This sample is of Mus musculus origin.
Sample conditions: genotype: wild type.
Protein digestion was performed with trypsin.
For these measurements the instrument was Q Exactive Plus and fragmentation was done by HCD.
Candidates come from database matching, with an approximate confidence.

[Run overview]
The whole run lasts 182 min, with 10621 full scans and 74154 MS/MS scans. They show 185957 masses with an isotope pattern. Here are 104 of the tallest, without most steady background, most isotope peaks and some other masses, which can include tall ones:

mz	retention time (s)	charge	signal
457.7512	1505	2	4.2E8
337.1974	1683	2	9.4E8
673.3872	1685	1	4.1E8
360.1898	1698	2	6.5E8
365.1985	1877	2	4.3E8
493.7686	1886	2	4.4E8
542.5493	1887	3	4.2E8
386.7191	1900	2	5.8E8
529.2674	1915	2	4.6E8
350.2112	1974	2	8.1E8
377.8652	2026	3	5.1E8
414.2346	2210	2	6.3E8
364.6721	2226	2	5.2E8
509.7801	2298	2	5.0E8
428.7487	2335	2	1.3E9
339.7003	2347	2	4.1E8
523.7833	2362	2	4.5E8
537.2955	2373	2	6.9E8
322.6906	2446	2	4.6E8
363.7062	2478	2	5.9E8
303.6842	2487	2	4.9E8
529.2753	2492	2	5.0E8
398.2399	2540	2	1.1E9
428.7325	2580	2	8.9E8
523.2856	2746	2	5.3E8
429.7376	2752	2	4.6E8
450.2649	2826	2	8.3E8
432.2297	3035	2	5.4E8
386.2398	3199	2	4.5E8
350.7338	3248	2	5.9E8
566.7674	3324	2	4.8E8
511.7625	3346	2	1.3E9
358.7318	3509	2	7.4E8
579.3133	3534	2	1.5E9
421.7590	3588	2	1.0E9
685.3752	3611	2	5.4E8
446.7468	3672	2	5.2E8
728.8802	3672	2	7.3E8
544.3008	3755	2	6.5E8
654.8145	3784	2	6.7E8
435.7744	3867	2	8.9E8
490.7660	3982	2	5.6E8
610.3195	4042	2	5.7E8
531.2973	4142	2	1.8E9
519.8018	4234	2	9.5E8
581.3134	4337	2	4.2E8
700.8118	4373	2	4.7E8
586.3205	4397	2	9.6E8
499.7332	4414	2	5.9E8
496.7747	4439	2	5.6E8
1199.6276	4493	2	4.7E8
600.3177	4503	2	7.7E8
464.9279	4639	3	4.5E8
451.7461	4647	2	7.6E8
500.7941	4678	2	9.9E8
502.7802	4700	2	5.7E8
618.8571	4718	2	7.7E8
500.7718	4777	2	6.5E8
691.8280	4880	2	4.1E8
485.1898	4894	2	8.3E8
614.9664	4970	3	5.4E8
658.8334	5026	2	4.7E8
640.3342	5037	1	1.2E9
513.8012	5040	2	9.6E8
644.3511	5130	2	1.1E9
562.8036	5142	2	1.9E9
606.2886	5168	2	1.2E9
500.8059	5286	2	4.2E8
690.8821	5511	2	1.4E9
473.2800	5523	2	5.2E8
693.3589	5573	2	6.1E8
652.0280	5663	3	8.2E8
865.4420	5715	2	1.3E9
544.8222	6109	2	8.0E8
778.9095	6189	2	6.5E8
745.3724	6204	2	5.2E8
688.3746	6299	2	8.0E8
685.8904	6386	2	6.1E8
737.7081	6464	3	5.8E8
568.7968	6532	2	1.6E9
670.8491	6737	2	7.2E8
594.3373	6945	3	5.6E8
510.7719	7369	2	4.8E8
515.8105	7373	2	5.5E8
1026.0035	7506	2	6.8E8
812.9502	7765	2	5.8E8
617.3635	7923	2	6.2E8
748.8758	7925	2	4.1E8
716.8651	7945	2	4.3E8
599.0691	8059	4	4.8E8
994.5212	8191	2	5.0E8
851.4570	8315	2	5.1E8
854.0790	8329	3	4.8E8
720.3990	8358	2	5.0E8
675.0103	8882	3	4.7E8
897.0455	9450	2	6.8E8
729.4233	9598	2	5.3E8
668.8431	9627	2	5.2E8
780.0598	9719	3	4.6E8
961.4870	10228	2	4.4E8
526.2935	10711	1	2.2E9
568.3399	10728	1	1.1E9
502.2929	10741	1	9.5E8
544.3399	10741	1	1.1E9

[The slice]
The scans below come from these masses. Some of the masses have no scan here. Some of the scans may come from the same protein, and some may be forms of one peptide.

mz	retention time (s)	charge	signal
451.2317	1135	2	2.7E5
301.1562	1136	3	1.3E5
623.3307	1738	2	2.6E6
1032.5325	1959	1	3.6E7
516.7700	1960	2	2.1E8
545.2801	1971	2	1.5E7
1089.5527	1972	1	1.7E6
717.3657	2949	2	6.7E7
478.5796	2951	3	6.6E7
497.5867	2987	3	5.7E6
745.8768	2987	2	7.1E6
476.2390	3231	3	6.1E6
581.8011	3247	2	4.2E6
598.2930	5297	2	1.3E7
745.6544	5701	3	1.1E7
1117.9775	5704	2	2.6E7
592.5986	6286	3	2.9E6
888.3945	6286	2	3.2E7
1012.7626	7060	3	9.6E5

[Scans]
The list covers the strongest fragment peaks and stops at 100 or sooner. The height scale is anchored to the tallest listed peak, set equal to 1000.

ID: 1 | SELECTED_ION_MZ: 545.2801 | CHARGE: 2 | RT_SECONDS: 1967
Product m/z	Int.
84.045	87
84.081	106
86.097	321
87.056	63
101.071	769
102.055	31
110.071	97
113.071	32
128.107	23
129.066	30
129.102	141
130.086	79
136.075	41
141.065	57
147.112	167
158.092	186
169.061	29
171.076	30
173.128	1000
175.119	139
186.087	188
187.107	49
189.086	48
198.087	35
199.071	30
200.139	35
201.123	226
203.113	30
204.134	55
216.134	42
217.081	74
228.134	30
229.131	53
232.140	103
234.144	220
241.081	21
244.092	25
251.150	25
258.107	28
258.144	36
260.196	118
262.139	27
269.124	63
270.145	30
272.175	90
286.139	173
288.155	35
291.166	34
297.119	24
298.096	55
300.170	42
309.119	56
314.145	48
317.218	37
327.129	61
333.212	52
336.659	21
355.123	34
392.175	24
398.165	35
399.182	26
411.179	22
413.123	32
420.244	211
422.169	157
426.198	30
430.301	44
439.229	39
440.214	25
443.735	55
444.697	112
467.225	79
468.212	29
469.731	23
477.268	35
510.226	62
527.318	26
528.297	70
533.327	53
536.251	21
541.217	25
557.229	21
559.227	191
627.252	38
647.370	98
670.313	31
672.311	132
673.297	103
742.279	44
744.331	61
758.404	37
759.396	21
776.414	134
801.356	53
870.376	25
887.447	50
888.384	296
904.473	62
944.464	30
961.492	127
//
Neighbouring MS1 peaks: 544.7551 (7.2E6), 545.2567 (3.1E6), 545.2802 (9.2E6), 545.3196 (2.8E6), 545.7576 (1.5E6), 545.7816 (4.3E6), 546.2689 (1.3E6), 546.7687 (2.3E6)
Possible peptides:
* [Carbamidomethyl]-AGQENISVSK: fairly high
Explained peaks: 84.045 imm E-H2O; 84.081 imm K-NH3; 86.097 imm L/I; 87.056 imm N; 101.071 a1; 102.055 imm E; 129.066 b1; 129.102 y1-H2O; 130.086 y1-NH3; 147.112 y1; 158.092 a2; 186.087 b2; 216.134 y2-H2O; 234.144 y2; 297.119 b3-NH3; 314.145 b3; 333.212 y3; 420.244 y4; 443.735 y8-H2O^2; 533.327 y5; 557.229 b5; 647.370 y6; 670.313 b6; 758.404 y7-H2O; 776.414 y7; 887.447 y8-NH3; 904.473 y8; 944.464 y9-NH3; 961.492 y9

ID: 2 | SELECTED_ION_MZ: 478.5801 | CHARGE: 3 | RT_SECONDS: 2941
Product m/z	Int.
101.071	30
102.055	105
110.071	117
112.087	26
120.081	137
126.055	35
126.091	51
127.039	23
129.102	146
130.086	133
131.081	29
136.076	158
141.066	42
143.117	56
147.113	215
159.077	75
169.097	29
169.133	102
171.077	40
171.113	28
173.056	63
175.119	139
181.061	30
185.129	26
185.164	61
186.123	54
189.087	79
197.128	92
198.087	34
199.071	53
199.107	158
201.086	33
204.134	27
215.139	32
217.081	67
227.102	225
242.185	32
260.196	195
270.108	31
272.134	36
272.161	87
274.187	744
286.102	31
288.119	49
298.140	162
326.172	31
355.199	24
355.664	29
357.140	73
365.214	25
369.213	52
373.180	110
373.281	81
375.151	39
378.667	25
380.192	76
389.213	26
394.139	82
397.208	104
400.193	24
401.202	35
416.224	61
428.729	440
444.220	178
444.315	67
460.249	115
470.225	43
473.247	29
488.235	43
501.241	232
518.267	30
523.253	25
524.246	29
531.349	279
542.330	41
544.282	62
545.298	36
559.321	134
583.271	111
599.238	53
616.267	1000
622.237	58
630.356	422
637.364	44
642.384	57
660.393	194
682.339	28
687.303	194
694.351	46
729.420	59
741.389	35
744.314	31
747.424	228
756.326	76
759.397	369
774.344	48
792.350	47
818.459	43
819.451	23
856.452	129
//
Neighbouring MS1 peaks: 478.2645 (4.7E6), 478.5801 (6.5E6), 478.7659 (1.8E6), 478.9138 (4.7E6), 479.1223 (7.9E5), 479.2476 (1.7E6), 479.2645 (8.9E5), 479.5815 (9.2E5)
Possible peptides:
* RDTAGDASESALLK: high
Explained peaks: 102.055 imm E; 112.087 imm R-NH3; 129.102 y1-H2O; 130.086 y1-NH3; 147.113 y1; 242.185 y2-H2O; 260.196 y2; 270.108 int. DTA-H2O; 272.134 b2; 272.161 int. SAL; 288.119 int. DTA; 365.214 y7-H2O^2; 373.180 b3; 373.281 y3; 375.151 int. ASES; 378.667 b8-H2O^2; 401.202 int. ESAL; 416.224 a4; 444.220 b4; 444.315 y4; 473.247 a5; 501.241 b5; 531.349 y5; 599.238 b6-NH3; 616.267 b6; 642.384 y6-H2O; 660.393 y6; 687.303 b7; 729.420 y7-H2O; 747.424 y7; 756.326 b8-H2O; 774.344 b8; 818.459 y8
Likely co-fragmented peptide: VPEAVADVR [z=2] - 175.119 y1; 197.128 b2; 274.187 y2; 326.172 b3; 389.213 y3; 397.208 b4; 460.249 y4; 559.321 y5; 630.356 y6; 682.339 b7; 759.397 y7; 856.452 y8

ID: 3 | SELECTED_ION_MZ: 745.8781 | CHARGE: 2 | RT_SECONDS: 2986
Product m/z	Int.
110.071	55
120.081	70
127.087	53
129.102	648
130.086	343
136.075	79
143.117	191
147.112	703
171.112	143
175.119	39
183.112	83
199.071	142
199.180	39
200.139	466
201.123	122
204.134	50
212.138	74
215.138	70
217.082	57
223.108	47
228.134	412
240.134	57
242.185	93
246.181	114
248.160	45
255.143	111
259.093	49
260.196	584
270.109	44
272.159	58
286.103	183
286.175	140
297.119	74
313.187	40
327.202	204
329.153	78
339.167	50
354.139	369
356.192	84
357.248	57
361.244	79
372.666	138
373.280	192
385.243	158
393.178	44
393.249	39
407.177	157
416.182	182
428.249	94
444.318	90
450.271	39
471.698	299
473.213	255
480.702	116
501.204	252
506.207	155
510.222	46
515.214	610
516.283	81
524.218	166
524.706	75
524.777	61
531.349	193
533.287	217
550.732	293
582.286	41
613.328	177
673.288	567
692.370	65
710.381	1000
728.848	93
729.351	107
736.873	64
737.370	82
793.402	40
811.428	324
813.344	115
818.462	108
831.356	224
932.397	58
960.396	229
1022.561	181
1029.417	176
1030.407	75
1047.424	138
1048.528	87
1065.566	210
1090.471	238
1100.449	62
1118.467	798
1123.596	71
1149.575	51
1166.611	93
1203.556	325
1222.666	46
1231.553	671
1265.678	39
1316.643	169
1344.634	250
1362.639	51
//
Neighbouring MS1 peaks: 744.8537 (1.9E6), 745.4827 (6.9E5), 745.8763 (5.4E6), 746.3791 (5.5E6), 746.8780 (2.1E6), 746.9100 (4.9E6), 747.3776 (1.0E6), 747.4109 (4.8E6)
Possible peptides:
* RD[Carbamidomethyl]TAGDASESALLK: very low
* [Carbamidomethyl]-RDTAGDASESALLK: very low
Explained peaks (top candidate): 129.102 y1-H2O; 130.086 y1-NH3; 147.112 y1; 199.071 int. SE-H2O; 217.082 int. SE; 242.185 y2-H2O; 260.196 y2; 272.159 int. SAL; 329.153 b2; 372.666 b7^2; 373.280 y3; 385.243 int. SALL; 407.177 b8-H2O^2; 416.182 b8^2; 444.318 y4; 471.698 b9-H2O^2; 480.702 b9^2; 515.214 b10-H2O^2; 524.218 b10^2; 531.349 y5; 550.732 b11-H2O^2; 673.288 b6; 736.873 prec-H2O^2; 737.370 prec-H2O^2 iso1; 813.344 b8-H2O; 818.462 y8; 831.356 b8; 960.396 b9; 1029.417 b10-H2O; 1030.407 b10-NH3; 1047.424 b10; 1090.471 a11; 1100.449 b11-H2O; 1118.467 b11; 1203.556 a12; 1231.553 b12; 1316.643 a13; 1344.634 b13

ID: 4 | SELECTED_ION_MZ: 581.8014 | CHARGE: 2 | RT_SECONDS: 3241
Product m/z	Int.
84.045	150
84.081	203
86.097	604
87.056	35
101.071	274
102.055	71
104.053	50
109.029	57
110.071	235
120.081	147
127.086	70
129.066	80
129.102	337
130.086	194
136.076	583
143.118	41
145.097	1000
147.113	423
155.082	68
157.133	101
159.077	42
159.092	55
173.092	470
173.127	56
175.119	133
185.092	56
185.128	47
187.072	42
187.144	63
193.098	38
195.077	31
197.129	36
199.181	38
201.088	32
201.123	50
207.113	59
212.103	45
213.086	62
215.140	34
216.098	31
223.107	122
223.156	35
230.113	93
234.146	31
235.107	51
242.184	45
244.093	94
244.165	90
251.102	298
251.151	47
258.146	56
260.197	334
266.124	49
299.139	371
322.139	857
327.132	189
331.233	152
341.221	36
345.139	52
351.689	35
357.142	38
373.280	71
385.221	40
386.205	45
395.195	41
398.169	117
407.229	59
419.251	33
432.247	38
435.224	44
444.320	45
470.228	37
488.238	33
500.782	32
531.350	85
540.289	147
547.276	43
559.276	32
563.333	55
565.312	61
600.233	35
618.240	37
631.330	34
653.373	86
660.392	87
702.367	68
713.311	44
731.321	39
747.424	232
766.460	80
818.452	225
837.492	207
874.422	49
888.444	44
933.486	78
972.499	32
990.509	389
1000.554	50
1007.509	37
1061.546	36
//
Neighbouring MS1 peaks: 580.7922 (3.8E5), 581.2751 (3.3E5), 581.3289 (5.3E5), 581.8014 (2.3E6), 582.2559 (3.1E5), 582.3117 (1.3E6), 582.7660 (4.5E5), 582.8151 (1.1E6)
Relative to scan 2, this peptide measures about 271.13 Da lighter. Recurring here: that scan's y1, y2, y3, y4, y5, y6 and y7. Shifted by that mass: scan 2's b4 to 173.092 (b2 here), b5 to 230.113 (b3 here), b6 to 345.139 (b4 here).
Possible peptides:
* TAGDASESALLK: high
Explained peaks: 84.045 imm E-H2O; 84.081 imm K-NH3; 86.097 imm L/I; 101.071 int. AG-CO; 102.055 imm E; 129.066 int. AG; 129.102 y1-H2O; 130.086 y1-NH3; 145.097 a2; 147.113 y1; 155.082 b2-H2O; 157.133 int. AL-CO; 159.077 int. AS; 173.092 b2; 185.128 int. AL; 187.072 int. DA; 212.103 b3-H2O; 230.113 b3; 242.184 y2-H2O; 244.093 int. AGD; 260.197 y2; 327.132 b4-H2O; 345.139 b4; 373.280 y3; 398.169 b5-H2O; 444.320 y4; 531.350 y5; 660.392 y6; 747.424 y7; 933.486 y9; 972.499 y10-H2O; 990.509 y10; 1061.546 y11

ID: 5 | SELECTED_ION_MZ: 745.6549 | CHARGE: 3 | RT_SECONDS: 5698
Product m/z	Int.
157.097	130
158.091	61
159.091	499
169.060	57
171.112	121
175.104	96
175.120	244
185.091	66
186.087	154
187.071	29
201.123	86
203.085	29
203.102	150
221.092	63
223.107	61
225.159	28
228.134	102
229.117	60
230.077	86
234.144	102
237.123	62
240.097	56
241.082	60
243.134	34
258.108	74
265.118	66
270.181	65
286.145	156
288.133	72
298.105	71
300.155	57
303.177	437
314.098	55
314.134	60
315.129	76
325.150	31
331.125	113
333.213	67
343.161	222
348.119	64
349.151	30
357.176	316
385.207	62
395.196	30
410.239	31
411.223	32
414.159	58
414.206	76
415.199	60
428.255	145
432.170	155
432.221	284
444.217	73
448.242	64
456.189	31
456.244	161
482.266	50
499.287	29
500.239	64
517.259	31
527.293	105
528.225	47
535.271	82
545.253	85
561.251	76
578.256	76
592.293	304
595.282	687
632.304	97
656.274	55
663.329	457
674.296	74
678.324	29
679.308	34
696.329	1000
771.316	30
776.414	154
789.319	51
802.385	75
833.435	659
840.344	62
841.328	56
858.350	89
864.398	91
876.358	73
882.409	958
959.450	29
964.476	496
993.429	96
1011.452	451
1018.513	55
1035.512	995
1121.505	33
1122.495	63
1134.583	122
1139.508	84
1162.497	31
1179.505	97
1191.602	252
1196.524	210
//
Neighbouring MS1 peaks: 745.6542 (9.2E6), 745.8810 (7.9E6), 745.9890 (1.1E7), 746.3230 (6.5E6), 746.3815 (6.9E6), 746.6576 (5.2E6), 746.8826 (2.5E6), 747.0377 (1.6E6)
Possible peptides:
* TTNDLEDSYGQEWTYEQR: high
Explained peaks: 158.091 y1-NH3; 159.091 imm W; 175.104 a2; 175.120 y1; 185.091 b2-H2O; 186.087 int. GQ; 201.123 int. DL-CO; 203.102 b2; 221.092 int. YG; 229.117 int. DL; 230.077 int. ND; 237.123 int. TY-CO; 240.097 int. QE-H2O; 243.134 int. LE; 258.108 int. QE; 265.118 int. TY; 288.133 int. WT; 303.177 y2; 315.129 int. GQE; 331.125 int. TND; 343.161 int. NDL; 349.151 int. YGQ; 414.159 b4-H2O; 414.206 y3-H2O; 432.170 b4; 432.221 y3; 517.259 a5; 528.225 b5-NH3; 545.253 b5; 561.251 y8-H2O^2; 578.256 y4-NH3; 595.282 y4; 674.296 b6; 678.324 y5-H2O; 679.308 y5-NH3; 696.329 y5; 771.316 b7-H2O; 789.319 b7; 858.350 b8-H2O; 864.398 y6-H2O; 876.358 b8; 882.409 y6; 993.429 y7-H2O; 1011.452 y7; 1121.505 y8-H2O; 1139.508 y8; 1179.505 y9-NH3; 1196.524 y9
Likely co-fragmented peptide: ADIGVAMGIAGSDVSK [z=2] - 187.071 b2; 234.144 y2; 300.155 b3; 333.213 y3; 357.176 b4; 448.242 y4; 456.244 b5; 535.271 y5; 592.293 y6; 663.329 y7; 776.414 y8; 833.435 y9; 964.476 y10; 1035.512 y11; 1134.583 y12; 1191.602 y13

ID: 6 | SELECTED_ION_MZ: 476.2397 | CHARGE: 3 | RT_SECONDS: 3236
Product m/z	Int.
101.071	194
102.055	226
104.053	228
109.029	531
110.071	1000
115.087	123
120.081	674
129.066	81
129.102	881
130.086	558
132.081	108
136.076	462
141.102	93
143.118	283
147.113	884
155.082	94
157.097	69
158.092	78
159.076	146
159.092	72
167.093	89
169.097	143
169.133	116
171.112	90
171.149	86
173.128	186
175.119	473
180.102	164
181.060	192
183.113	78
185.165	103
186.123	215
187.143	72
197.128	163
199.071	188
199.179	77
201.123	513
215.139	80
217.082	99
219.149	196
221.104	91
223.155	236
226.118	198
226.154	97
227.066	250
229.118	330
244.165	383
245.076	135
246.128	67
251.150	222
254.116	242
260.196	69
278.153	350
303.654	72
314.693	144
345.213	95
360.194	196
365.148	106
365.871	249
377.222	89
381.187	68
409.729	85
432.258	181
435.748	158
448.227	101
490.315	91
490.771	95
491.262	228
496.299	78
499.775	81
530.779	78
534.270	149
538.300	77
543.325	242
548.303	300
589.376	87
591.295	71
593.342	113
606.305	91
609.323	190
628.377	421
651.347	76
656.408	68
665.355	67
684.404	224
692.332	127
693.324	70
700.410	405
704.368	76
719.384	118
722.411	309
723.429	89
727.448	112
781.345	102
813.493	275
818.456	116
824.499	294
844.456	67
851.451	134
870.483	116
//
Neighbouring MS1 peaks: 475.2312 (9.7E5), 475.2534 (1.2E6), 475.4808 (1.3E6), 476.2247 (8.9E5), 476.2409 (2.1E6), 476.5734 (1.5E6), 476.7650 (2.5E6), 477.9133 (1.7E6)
Possible peptides:
* EDSPQSH[Carbamidomethyl]VLVMK: medium
Explained peaks: 101.071 imm Q; 102.055 a1; 104.053 imm M; 110.071 imm H; 129.102 y1-H2O; 130.086 y1-NH3; 147.113 y1; 217.082 a2; 227.066 b2-H2O; 245.076 b2; 278.153 y2; 360.194 y3-NH3; 365.871 y9^3; 377.222 y3; 381.187 int. SH[Carbamidomethyl]V; 435.748 y7^2; 490.771 y8-H2O^2; 491.262 y8-NH3^2; 499.775 y8^2; 548.303 y9^2; 589.376 y5; 719.384 int. PQSH[Carbamidomethyl]VL; 870.483 y7

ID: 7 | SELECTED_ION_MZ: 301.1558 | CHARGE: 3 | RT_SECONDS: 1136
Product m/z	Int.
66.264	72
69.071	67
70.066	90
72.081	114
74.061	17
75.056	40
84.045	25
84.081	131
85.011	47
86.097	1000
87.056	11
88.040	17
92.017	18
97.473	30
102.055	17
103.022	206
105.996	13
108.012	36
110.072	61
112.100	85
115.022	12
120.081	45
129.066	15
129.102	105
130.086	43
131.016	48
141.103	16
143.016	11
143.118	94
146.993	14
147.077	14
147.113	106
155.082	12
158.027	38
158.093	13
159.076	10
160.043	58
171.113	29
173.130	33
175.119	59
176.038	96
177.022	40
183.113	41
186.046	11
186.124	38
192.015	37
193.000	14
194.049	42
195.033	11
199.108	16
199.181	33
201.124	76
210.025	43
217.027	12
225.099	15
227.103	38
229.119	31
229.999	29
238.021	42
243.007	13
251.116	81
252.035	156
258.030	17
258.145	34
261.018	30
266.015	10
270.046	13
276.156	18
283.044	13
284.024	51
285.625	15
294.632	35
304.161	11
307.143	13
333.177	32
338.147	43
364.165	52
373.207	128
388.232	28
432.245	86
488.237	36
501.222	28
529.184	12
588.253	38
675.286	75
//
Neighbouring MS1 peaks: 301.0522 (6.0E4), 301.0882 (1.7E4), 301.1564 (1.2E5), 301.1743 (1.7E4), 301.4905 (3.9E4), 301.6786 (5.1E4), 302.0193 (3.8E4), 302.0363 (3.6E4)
Possible peptides:
* IISSHGC[Carbamidomethyl]K: high
Explained peaks: 74.061 y1^2; 84.081 imm K-NH3; 86.097 imm L/I; 110.072 imm H; 129.102 y1-H2O; 130.086 y1-NH3; 147.113 y1; 199.181 a2; 251.116 y4^2; 285.625 y5-H2O^2; 294.632 y5^2; 307.143 y2; 338.147 y6^2; 364.165 y3; 501.222 y4; 588.253 y5; 675.286 y6

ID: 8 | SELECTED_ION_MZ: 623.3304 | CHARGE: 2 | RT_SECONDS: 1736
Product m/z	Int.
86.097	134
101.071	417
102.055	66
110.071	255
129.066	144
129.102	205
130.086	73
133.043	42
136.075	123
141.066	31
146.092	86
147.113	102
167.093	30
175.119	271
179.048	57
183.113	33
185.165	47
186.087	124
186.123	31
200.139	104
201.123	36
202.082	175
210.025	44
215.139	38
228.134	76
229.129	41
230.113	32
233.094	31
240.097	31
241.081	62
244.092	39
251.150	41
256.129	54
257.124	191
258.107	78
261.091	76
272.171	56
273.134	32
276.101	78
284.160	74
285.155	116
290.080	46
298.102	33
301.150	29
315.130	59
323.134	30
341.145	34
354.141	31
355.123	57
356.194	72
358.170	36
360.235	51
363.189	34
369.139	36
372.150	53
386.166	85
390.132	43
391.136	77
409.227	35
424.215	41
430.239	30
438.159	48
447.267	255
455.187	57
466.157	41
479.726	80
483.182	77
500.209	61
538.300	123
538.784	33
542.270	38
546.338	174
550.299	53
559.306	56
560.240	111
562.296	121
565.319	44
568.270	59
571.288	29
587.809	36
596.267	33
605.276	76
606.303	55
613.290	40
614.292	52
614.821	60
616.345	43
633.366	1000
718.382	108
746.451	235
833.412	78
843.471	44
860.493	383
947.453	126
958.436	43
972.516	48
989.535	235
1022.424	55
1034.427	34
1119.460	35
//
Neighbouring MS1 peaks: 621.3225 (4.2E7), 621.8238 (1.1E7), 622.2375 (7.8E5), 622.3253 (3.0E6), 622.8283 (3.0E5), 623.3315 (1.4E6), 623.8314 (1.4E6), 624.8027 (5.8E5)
Possible peptides:
* AGQENISVSK[Carbamidomethyl]R: fairly high
Explained peaks: 86.097 imm L/I; 101.071 a2; 102.055 imm E; 129.066 b2; 175.119 y1; 183.113 int. IS-H2O; 186.087 int. GQ; 200.139 int. NI-CO; 201.123 int. IS; 228.134 int. NI; 229.129 a3; 230.113 int. QE-CO; 240.097 b3-NH3; 244.092 int. EN; 257.124 b3; 258.107 int. QE; 315.130 int. GQE; 354.141 int. QEN-H2O; 358.170 a4; 360.235 y2; 369.139 b4-NH3; 372.150 int. QEN; 386.166 b4; 430.239 y3-NH3; 447.267 y3; 483.182 b5-NH3; 500.209 b5; 546.338 y4; 550.299 y9-H2O^2; 559.306 y9^2; 587.809 y10^2; 596.267 b6-NH3; 613.290 b6; 614.821 prec-NH3^2; 616.345 y5-NH3; 633.366 y5; 746.451 y6; 843.471 y7-NH3; 860.493 y7; 972.516 y8-NH3; 989.535 y8

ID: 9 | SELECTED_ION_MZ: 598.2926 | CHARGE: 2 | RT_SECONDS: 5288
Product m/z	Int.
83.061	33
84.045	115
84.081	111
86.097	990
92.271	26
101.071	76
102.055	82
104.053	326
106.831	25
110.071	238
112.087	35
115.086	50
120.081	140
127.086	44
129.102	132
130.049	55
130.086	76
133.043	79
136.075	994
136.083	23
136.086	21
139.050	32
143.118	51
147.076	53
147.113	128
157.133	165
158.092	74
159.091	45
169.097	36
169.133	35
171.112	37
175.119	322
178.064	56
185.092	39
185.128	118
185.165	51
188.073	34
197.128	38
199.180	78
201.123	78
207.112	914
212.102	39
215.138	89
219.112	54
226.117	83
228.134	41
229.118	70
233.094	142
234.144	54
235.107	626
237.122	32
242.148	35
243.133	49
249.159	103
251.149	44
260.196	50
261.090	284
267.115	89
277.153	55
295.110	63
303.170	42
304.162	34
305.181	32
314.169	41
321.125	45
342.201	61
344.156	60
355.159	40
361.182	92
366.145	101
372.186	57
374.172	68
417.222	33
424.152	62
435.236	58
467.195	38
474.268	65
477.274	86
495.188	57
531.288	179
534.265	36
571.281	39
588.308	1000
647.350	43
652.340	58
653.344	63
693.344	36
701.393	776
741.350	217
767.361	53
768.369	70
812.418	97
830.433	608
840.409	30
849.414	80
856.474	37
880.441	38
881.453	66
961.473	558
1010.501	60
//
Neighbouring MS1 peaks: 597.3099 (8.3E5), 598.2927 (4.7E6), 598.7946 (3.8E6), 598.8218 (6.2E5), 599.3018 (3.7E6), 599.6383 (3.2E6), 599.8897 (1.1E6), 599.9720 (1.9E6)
Possible peptides:
* AYMELGGLGER: high
Explained peaks: 84.045 imm E-H2O; 86.097 imm L/I; 102.055 imm E; 104.053 imm M; 112.087 imm R-NH3; 136.075 imm Y; 143.118 int. LG-CO; 158.092 y1-NH3; 171.112 int. LG; 175.119 y1; 207.112 a2; 215.138 int. EL-CO; 228.134 int. LGG; 233.094 int. ME-CO; 235.107 b2; 243.133 int. EL; 261.090 int. ME; 267.115 int. YM-CO; 295.110 int. YM; 304.162 y2; 344.156 y3-NH3; 361.182 y3; 366.145 b3; 374.172 int. MEL; 424.152 int. YME; 467.195 a4; 474.268 y4; 495.188 b4; 531.288 y5; 571.281 y6-NH3; 588.308 y6; 701.393 y7; 812.418 y8-H2O; 830.433 y8; 961.473 y9

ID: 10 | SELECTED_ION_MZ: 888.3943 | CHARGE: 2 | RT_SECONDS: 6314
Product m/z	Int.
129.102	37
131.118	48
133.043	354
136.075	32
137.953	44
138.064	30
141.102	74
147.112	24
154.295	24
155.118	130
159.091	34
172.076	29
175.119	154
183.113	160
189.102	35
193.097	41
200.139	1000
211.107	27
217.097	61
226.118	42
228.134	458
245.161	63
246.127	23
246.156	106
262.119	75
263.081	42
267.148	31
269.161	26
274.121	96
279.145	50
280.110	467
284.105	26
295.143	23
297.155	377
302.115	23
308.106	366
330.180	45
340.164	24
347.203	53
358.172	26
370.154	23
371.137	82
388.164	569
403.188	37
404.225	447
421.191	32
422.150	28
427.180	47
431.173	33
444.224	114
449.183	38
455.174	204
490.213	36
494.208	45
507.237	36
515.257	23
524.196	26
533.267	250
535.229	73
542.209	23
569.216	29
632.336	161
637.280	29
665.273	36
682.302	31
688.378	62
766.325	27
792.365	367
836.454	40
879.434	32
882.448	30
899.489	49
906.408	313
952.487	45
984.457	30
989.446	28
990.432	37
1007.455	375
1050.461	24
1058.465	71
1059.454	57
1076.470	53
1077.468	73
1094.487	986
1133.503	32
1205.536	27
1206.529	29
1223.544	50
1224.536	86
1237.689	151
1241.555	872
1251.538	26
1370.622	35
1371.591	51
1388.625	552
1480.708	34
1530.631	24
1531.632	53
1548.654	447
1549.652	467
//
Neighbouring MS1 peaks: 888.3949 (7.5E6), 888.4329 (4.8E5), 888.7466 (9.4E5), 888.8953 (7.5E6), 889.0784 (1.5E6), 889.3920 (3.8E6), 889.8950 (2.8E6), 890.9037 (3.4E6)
Possible peptides:
* NIC[Carbamidomethyl]FFSTNC[Carbamidomethyl]VEGTAR: high
Explained peaks: 133.043 imm C(cam); 175.119 y1; 200.139 a2; 211.107 b2-NH3; 228.134 b2; 246.127 int. IC[Carbamidomethyl]-CO; 246.156 y2; 267.148 int. FF-CO; 274.121 int. IC[Carbamidomethyl]; 280.110 int. C[Carbamidomethyl]F-CO; 295.143 int. FF; 308.106 int. C[Carbamidomethyl]F; 330.180 y3-NH3; 347.203 y3; 370.154 b3-H2O; 371.137 b3-NH3; 388.164 b3; 404.225 y4; 421.191 int. IC[Carbamidomethyl]F; 455.174 int. C[Carbamidomethyl]FF; 507.237 a4; 515.257 y5-H2O; 533.267 y5; 535.229 b4; 542.209 int. C[Carbamidomethyl]FFS; 632.336 y6; 665.273 b5-NH3; 682.302 b5; 766.325 y13-NH3^2; 792.365 y7; 906.408 y8; 989.446 y9-H2O; 990.432 y9-NH3; 1007.455 y9; 1076.470 y10-H2O; 1077.468 y10-NH3; 1094.487 y10; 1223.544 y11-H2O; 1224.536 y11-NH3; 1241.555 y11; 1370.622 y12-H2O; 1371.591 y12-NH3; 1388.625 y12; 1530.631 b13; 1531.632 y13-NH3; 1548.654 y13; 1549.652 y13 iso1

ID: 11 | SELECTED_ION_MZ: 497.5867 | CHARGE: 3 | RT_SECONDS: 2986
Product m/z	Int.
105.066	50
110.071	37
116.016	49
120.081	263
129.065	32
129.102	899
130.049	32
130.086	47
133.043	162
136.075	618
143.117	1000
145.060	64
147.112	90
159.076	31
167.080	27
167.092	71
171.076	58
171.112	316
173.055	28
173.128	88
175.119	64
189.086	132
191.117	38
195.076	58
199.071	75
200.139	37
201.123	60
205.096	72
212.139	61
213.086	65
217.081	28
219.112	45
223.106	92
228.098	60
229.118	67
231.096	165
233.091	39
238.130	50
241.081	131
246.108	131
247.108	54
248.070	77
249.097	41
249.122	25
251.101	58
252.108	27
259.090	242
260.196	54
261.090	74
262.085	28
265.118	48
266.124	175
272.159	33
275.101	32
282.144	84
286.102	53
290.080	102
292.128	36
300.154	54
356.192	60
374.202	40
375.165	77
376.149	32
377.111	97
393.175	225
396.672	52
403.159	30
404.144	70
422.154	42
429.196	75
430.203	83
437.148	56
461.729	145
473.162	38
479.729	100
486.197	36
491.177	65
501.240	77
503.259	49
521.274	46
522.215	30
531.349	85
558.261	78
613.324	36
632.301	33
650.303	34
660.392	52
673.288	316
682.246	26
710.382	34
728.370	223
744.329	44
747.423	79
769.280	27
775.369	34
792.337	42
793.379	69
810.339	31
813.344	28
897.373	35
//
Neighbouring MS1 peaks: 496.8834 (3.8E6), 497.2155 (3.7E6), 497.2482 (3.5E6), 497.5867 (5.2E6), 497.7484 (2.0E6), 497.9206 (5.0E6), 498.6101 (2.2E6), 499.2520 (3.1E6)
Possible peptides:
* [Carbamidomethyl]-RDTAGDASESALLK: very low
Explained peaks: 129.102 y1-H2O; 130.086 y1-NH3; 147.112 y1; 260.196 y2; 430.203 b3; 501.240 b4; 531.349 y5; 558.261 b5; 660.392 y6; 673.288 b6; 744.329 b7; 747.423 y7; 813.344 b8-H2O

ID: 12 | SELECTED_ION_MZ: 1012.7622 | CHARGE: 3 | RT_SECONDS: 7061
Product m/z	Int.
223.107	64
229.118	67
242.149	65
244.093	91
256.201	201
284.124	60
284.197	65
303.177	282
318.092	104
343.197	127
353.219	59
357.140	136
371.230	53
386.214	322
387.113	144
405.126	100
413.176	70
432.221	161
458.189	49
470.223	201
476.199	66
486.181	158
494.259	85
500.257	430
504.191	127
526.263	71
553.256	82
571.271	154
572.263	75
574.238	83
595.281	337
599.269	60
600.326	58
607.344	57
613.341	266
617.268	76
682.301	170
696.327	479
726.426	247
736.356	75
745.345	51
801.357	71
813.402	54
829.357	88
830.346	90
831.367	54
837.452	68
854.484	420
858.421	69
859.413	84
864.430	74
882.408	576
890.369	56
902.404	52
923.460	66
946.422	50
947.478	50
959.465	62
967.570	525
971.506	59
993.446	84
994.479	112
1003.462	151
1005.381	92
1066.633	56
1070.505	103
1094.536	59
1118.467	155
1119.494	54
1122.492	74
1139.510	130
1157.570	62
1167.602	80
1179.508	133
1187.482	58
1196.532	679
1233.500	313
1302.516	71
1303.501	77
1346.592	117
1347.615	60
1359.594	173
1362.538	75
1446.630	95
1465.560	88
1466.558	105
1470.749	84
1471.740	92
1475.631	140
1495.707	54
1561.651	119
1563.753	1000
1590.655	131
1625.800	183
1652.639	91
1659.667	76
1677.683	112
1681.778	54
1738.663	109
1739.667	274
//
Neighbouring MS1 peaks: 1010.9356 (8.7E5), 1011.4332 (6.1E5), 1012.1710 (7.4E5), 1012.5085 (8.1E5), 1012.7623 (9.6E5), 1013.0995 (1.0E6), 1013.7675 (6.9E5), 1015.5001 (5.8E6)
Compared with scan 5, this peptide measures about 801.32 Da heavier. The peaks in common include that scan's y2, y3, y4, y5, y6, y8 and y9. Moved by the same mass: that scan's b4 to 1233.500 (b10 here), b5 to 1346.592 (b11 here), b6 to 1475.631 (b12 here), b7 to 1590.655 (b13 here), b8 to 1677.683 (b14 here).
Possible peptides:
* LDWDDRTTN[Deamidated]DLEDSYGQEWTYEQR: high
Explained peaks: 229.118 b2; 303.177 y2; 432.221 y3; 595.281 y4; 696.327 y5; 801.357 b6; 830.346 b14-H2O^2; 882.408 y6; 902.404 b7; 993.446 y7-H2O; 1118.467 b9; 1122.492 y8-NH3; 1139.510 y8; 1179.508 y9-NH3; 1196.532 y9; 1233.500 b10; 1346.592 b11; 1359.594 y10; 1446.630 y11; 1475.631 b12; 1561.651 y12; 1590.655 b13; 1659.667 b14-H2O; 1677.683 b14

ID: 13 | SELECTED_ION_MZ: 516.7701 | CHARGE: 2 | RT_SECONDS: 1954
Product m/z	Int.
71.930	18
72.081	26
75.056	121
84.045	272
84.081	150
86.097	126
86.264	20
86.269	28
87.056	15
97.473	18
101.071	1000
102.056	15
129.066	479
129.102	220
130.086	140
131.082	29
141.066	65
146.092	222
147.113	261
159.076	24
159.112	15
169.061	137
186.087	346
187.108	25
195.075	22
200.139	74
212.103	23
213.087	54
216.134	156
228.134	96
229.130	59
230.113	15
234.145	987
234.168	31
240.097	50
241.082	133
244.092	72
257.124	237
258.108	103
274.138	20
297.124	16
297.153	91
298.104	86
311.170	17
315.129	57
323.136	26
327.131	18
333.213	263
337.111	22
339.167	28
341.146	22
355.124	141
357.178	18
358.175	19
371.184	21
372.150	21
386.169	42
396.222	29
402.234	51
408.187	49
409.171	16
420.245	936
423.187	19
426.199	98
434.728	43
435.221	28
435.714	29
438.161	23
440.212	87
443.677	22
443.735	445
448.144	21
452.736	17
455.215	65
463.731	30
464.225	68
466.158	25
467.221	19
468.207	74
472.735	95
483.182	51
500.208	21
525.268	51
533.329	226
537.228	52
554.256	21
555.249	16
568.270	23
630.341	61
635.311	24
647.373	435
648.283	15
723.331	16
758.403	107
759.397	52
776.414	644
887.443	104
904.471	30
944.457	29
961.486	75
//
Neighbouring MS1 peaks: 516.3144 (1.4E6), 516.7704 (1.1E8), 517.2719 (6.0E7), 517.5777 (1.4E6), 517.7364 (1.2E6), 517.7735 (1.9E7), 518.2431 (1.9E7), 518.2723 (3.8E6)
Relative to scan 1, this peptide measures about 57.02 Da lighter. Recurring here: scan 1's y2, y3, y4, y5, y6, y7, y8 and y9. Moved by the same mass: scan 1's b2 to 129.066, b3 to 257.124, b5 to 500.208.
Possible peptides:
* AGQENISVSK: high
Explained peaks: 72.081 imm V; 84.045 imm E-H2O; 84.081 imm K-NH3; 86.097 imm L/I; 87.056 imm N; 101.071 a2; 102.056 imm E; 129.066 b2; 129.102 y1-H2O; 130.086 y1-NH3; 147.113 y1; 159.112 int. SV-CO; 186.087 int. GQ; 187.108 int. SV; 200.139 int. NI-CO; 216.134 y2-H2O; 228.134 int. NI; 229.130 a3; 230.113 int. QE-CO; 234.145 y2; 240.097 b3-NH3; 244.092 int. EN; 257.124 b3; 258.108 int. QE; 274.138 int. SVS; 315.129 int. GQE; 333.213 y3; 339.167 int. ENI-H2O; 357.178 int. ENI; 358.175 a4; 372.150 int. QEN; 386.169 b4; 402.234 y4-H2O; 420.245 y4; 443.735 y8-H2O^2; 452.736 y8^2; 472.735 y9-NH3^2; 483.182 b5-NH3; 500.208 b5; 533.329 y5; 630.341 y6-NH3; 647.373 y6; 758.403 y7-H2O; 776.414 y7; 887.443 y8-NH3; 904.471 y8; 961.486 y9

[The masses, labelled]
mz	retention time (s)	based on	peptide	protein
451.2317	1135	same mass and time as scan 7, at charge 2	IISSHGC[Carbamidomethyl]K	Atp1a2
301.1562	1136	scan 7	IISSHGC[Carbamidomethyl]K	Atp1a2
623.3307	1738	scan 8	AGQENISVSK[Carbamidomethyl]R	Atp1a2
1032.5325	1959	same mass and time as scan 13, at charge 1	AGQENISVSK	Atp1a2
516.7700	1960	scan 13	AGQENISVSK	Atp1a2
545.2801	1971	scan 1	[Carbamidomethyl]-AGQENISVSK	Atp1a2
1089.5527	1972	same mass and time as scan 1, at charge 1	[Carbamidomethyl]-AGQENISVSK	Atp1a2
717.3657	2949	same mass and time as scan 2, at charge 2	RDTAGDASESALLK	Atp1a2
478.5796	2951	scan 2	RDTAGDASESALLK	Atp1a2
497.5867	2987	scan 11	[Carbamidomethyl]-RDTAGDASESALLK (only a guess)	Atp1a2, if the peptide is right
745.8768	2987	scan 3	RD[Carbamidomethyl]TAGDASESALLK (only a guess)	Atp1a2, if the peptide is right
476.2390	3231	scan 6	EDSPQSH[Carbamidomethyl]VLVMK (uncertain)	Atp1a2, if the peptide is right
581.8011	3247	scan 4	TAGDASESALLK	Atp1a2
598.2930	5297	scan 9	AYMELGGLGER	Atp1a2 (or a close relative)
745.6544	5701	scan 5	TTNDLEDSYGQEWTYEQR	Atp1a2
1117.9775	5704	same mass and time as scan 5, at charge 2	TTNDLEDSYGQEWTYEQR	Atp1a2
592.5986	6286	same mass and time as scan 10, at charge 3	NIC[Carbamidomethyl]FFSTNC[Carbamidomethyl]VEGTAR	Atp1a2
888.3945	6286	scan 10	NIC[Carbamidomethyl]FFSTNC[Carbamidomethyl]VEGTAR	Atp1a2
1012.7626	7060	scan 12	LDWDDRTTN[Deamidated]DLEDSYGQEWTYEQR	Atp1a2

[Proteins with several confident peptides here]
- Scans 1, 2, 4, 5, 7, 8, 9, 10, 12 and 13: 9 peptides of Sodium/potassium-transporting ATPase subunit alpha-2 (Atp1a2, Q6PIE5). These scans cover residues 203-210, 239-253, 433-456, 538-548 and 885-908 of its 1020 residues. 1 of the peptides could also come from a close relative. Scans 3, 6 and 11 may belong here too.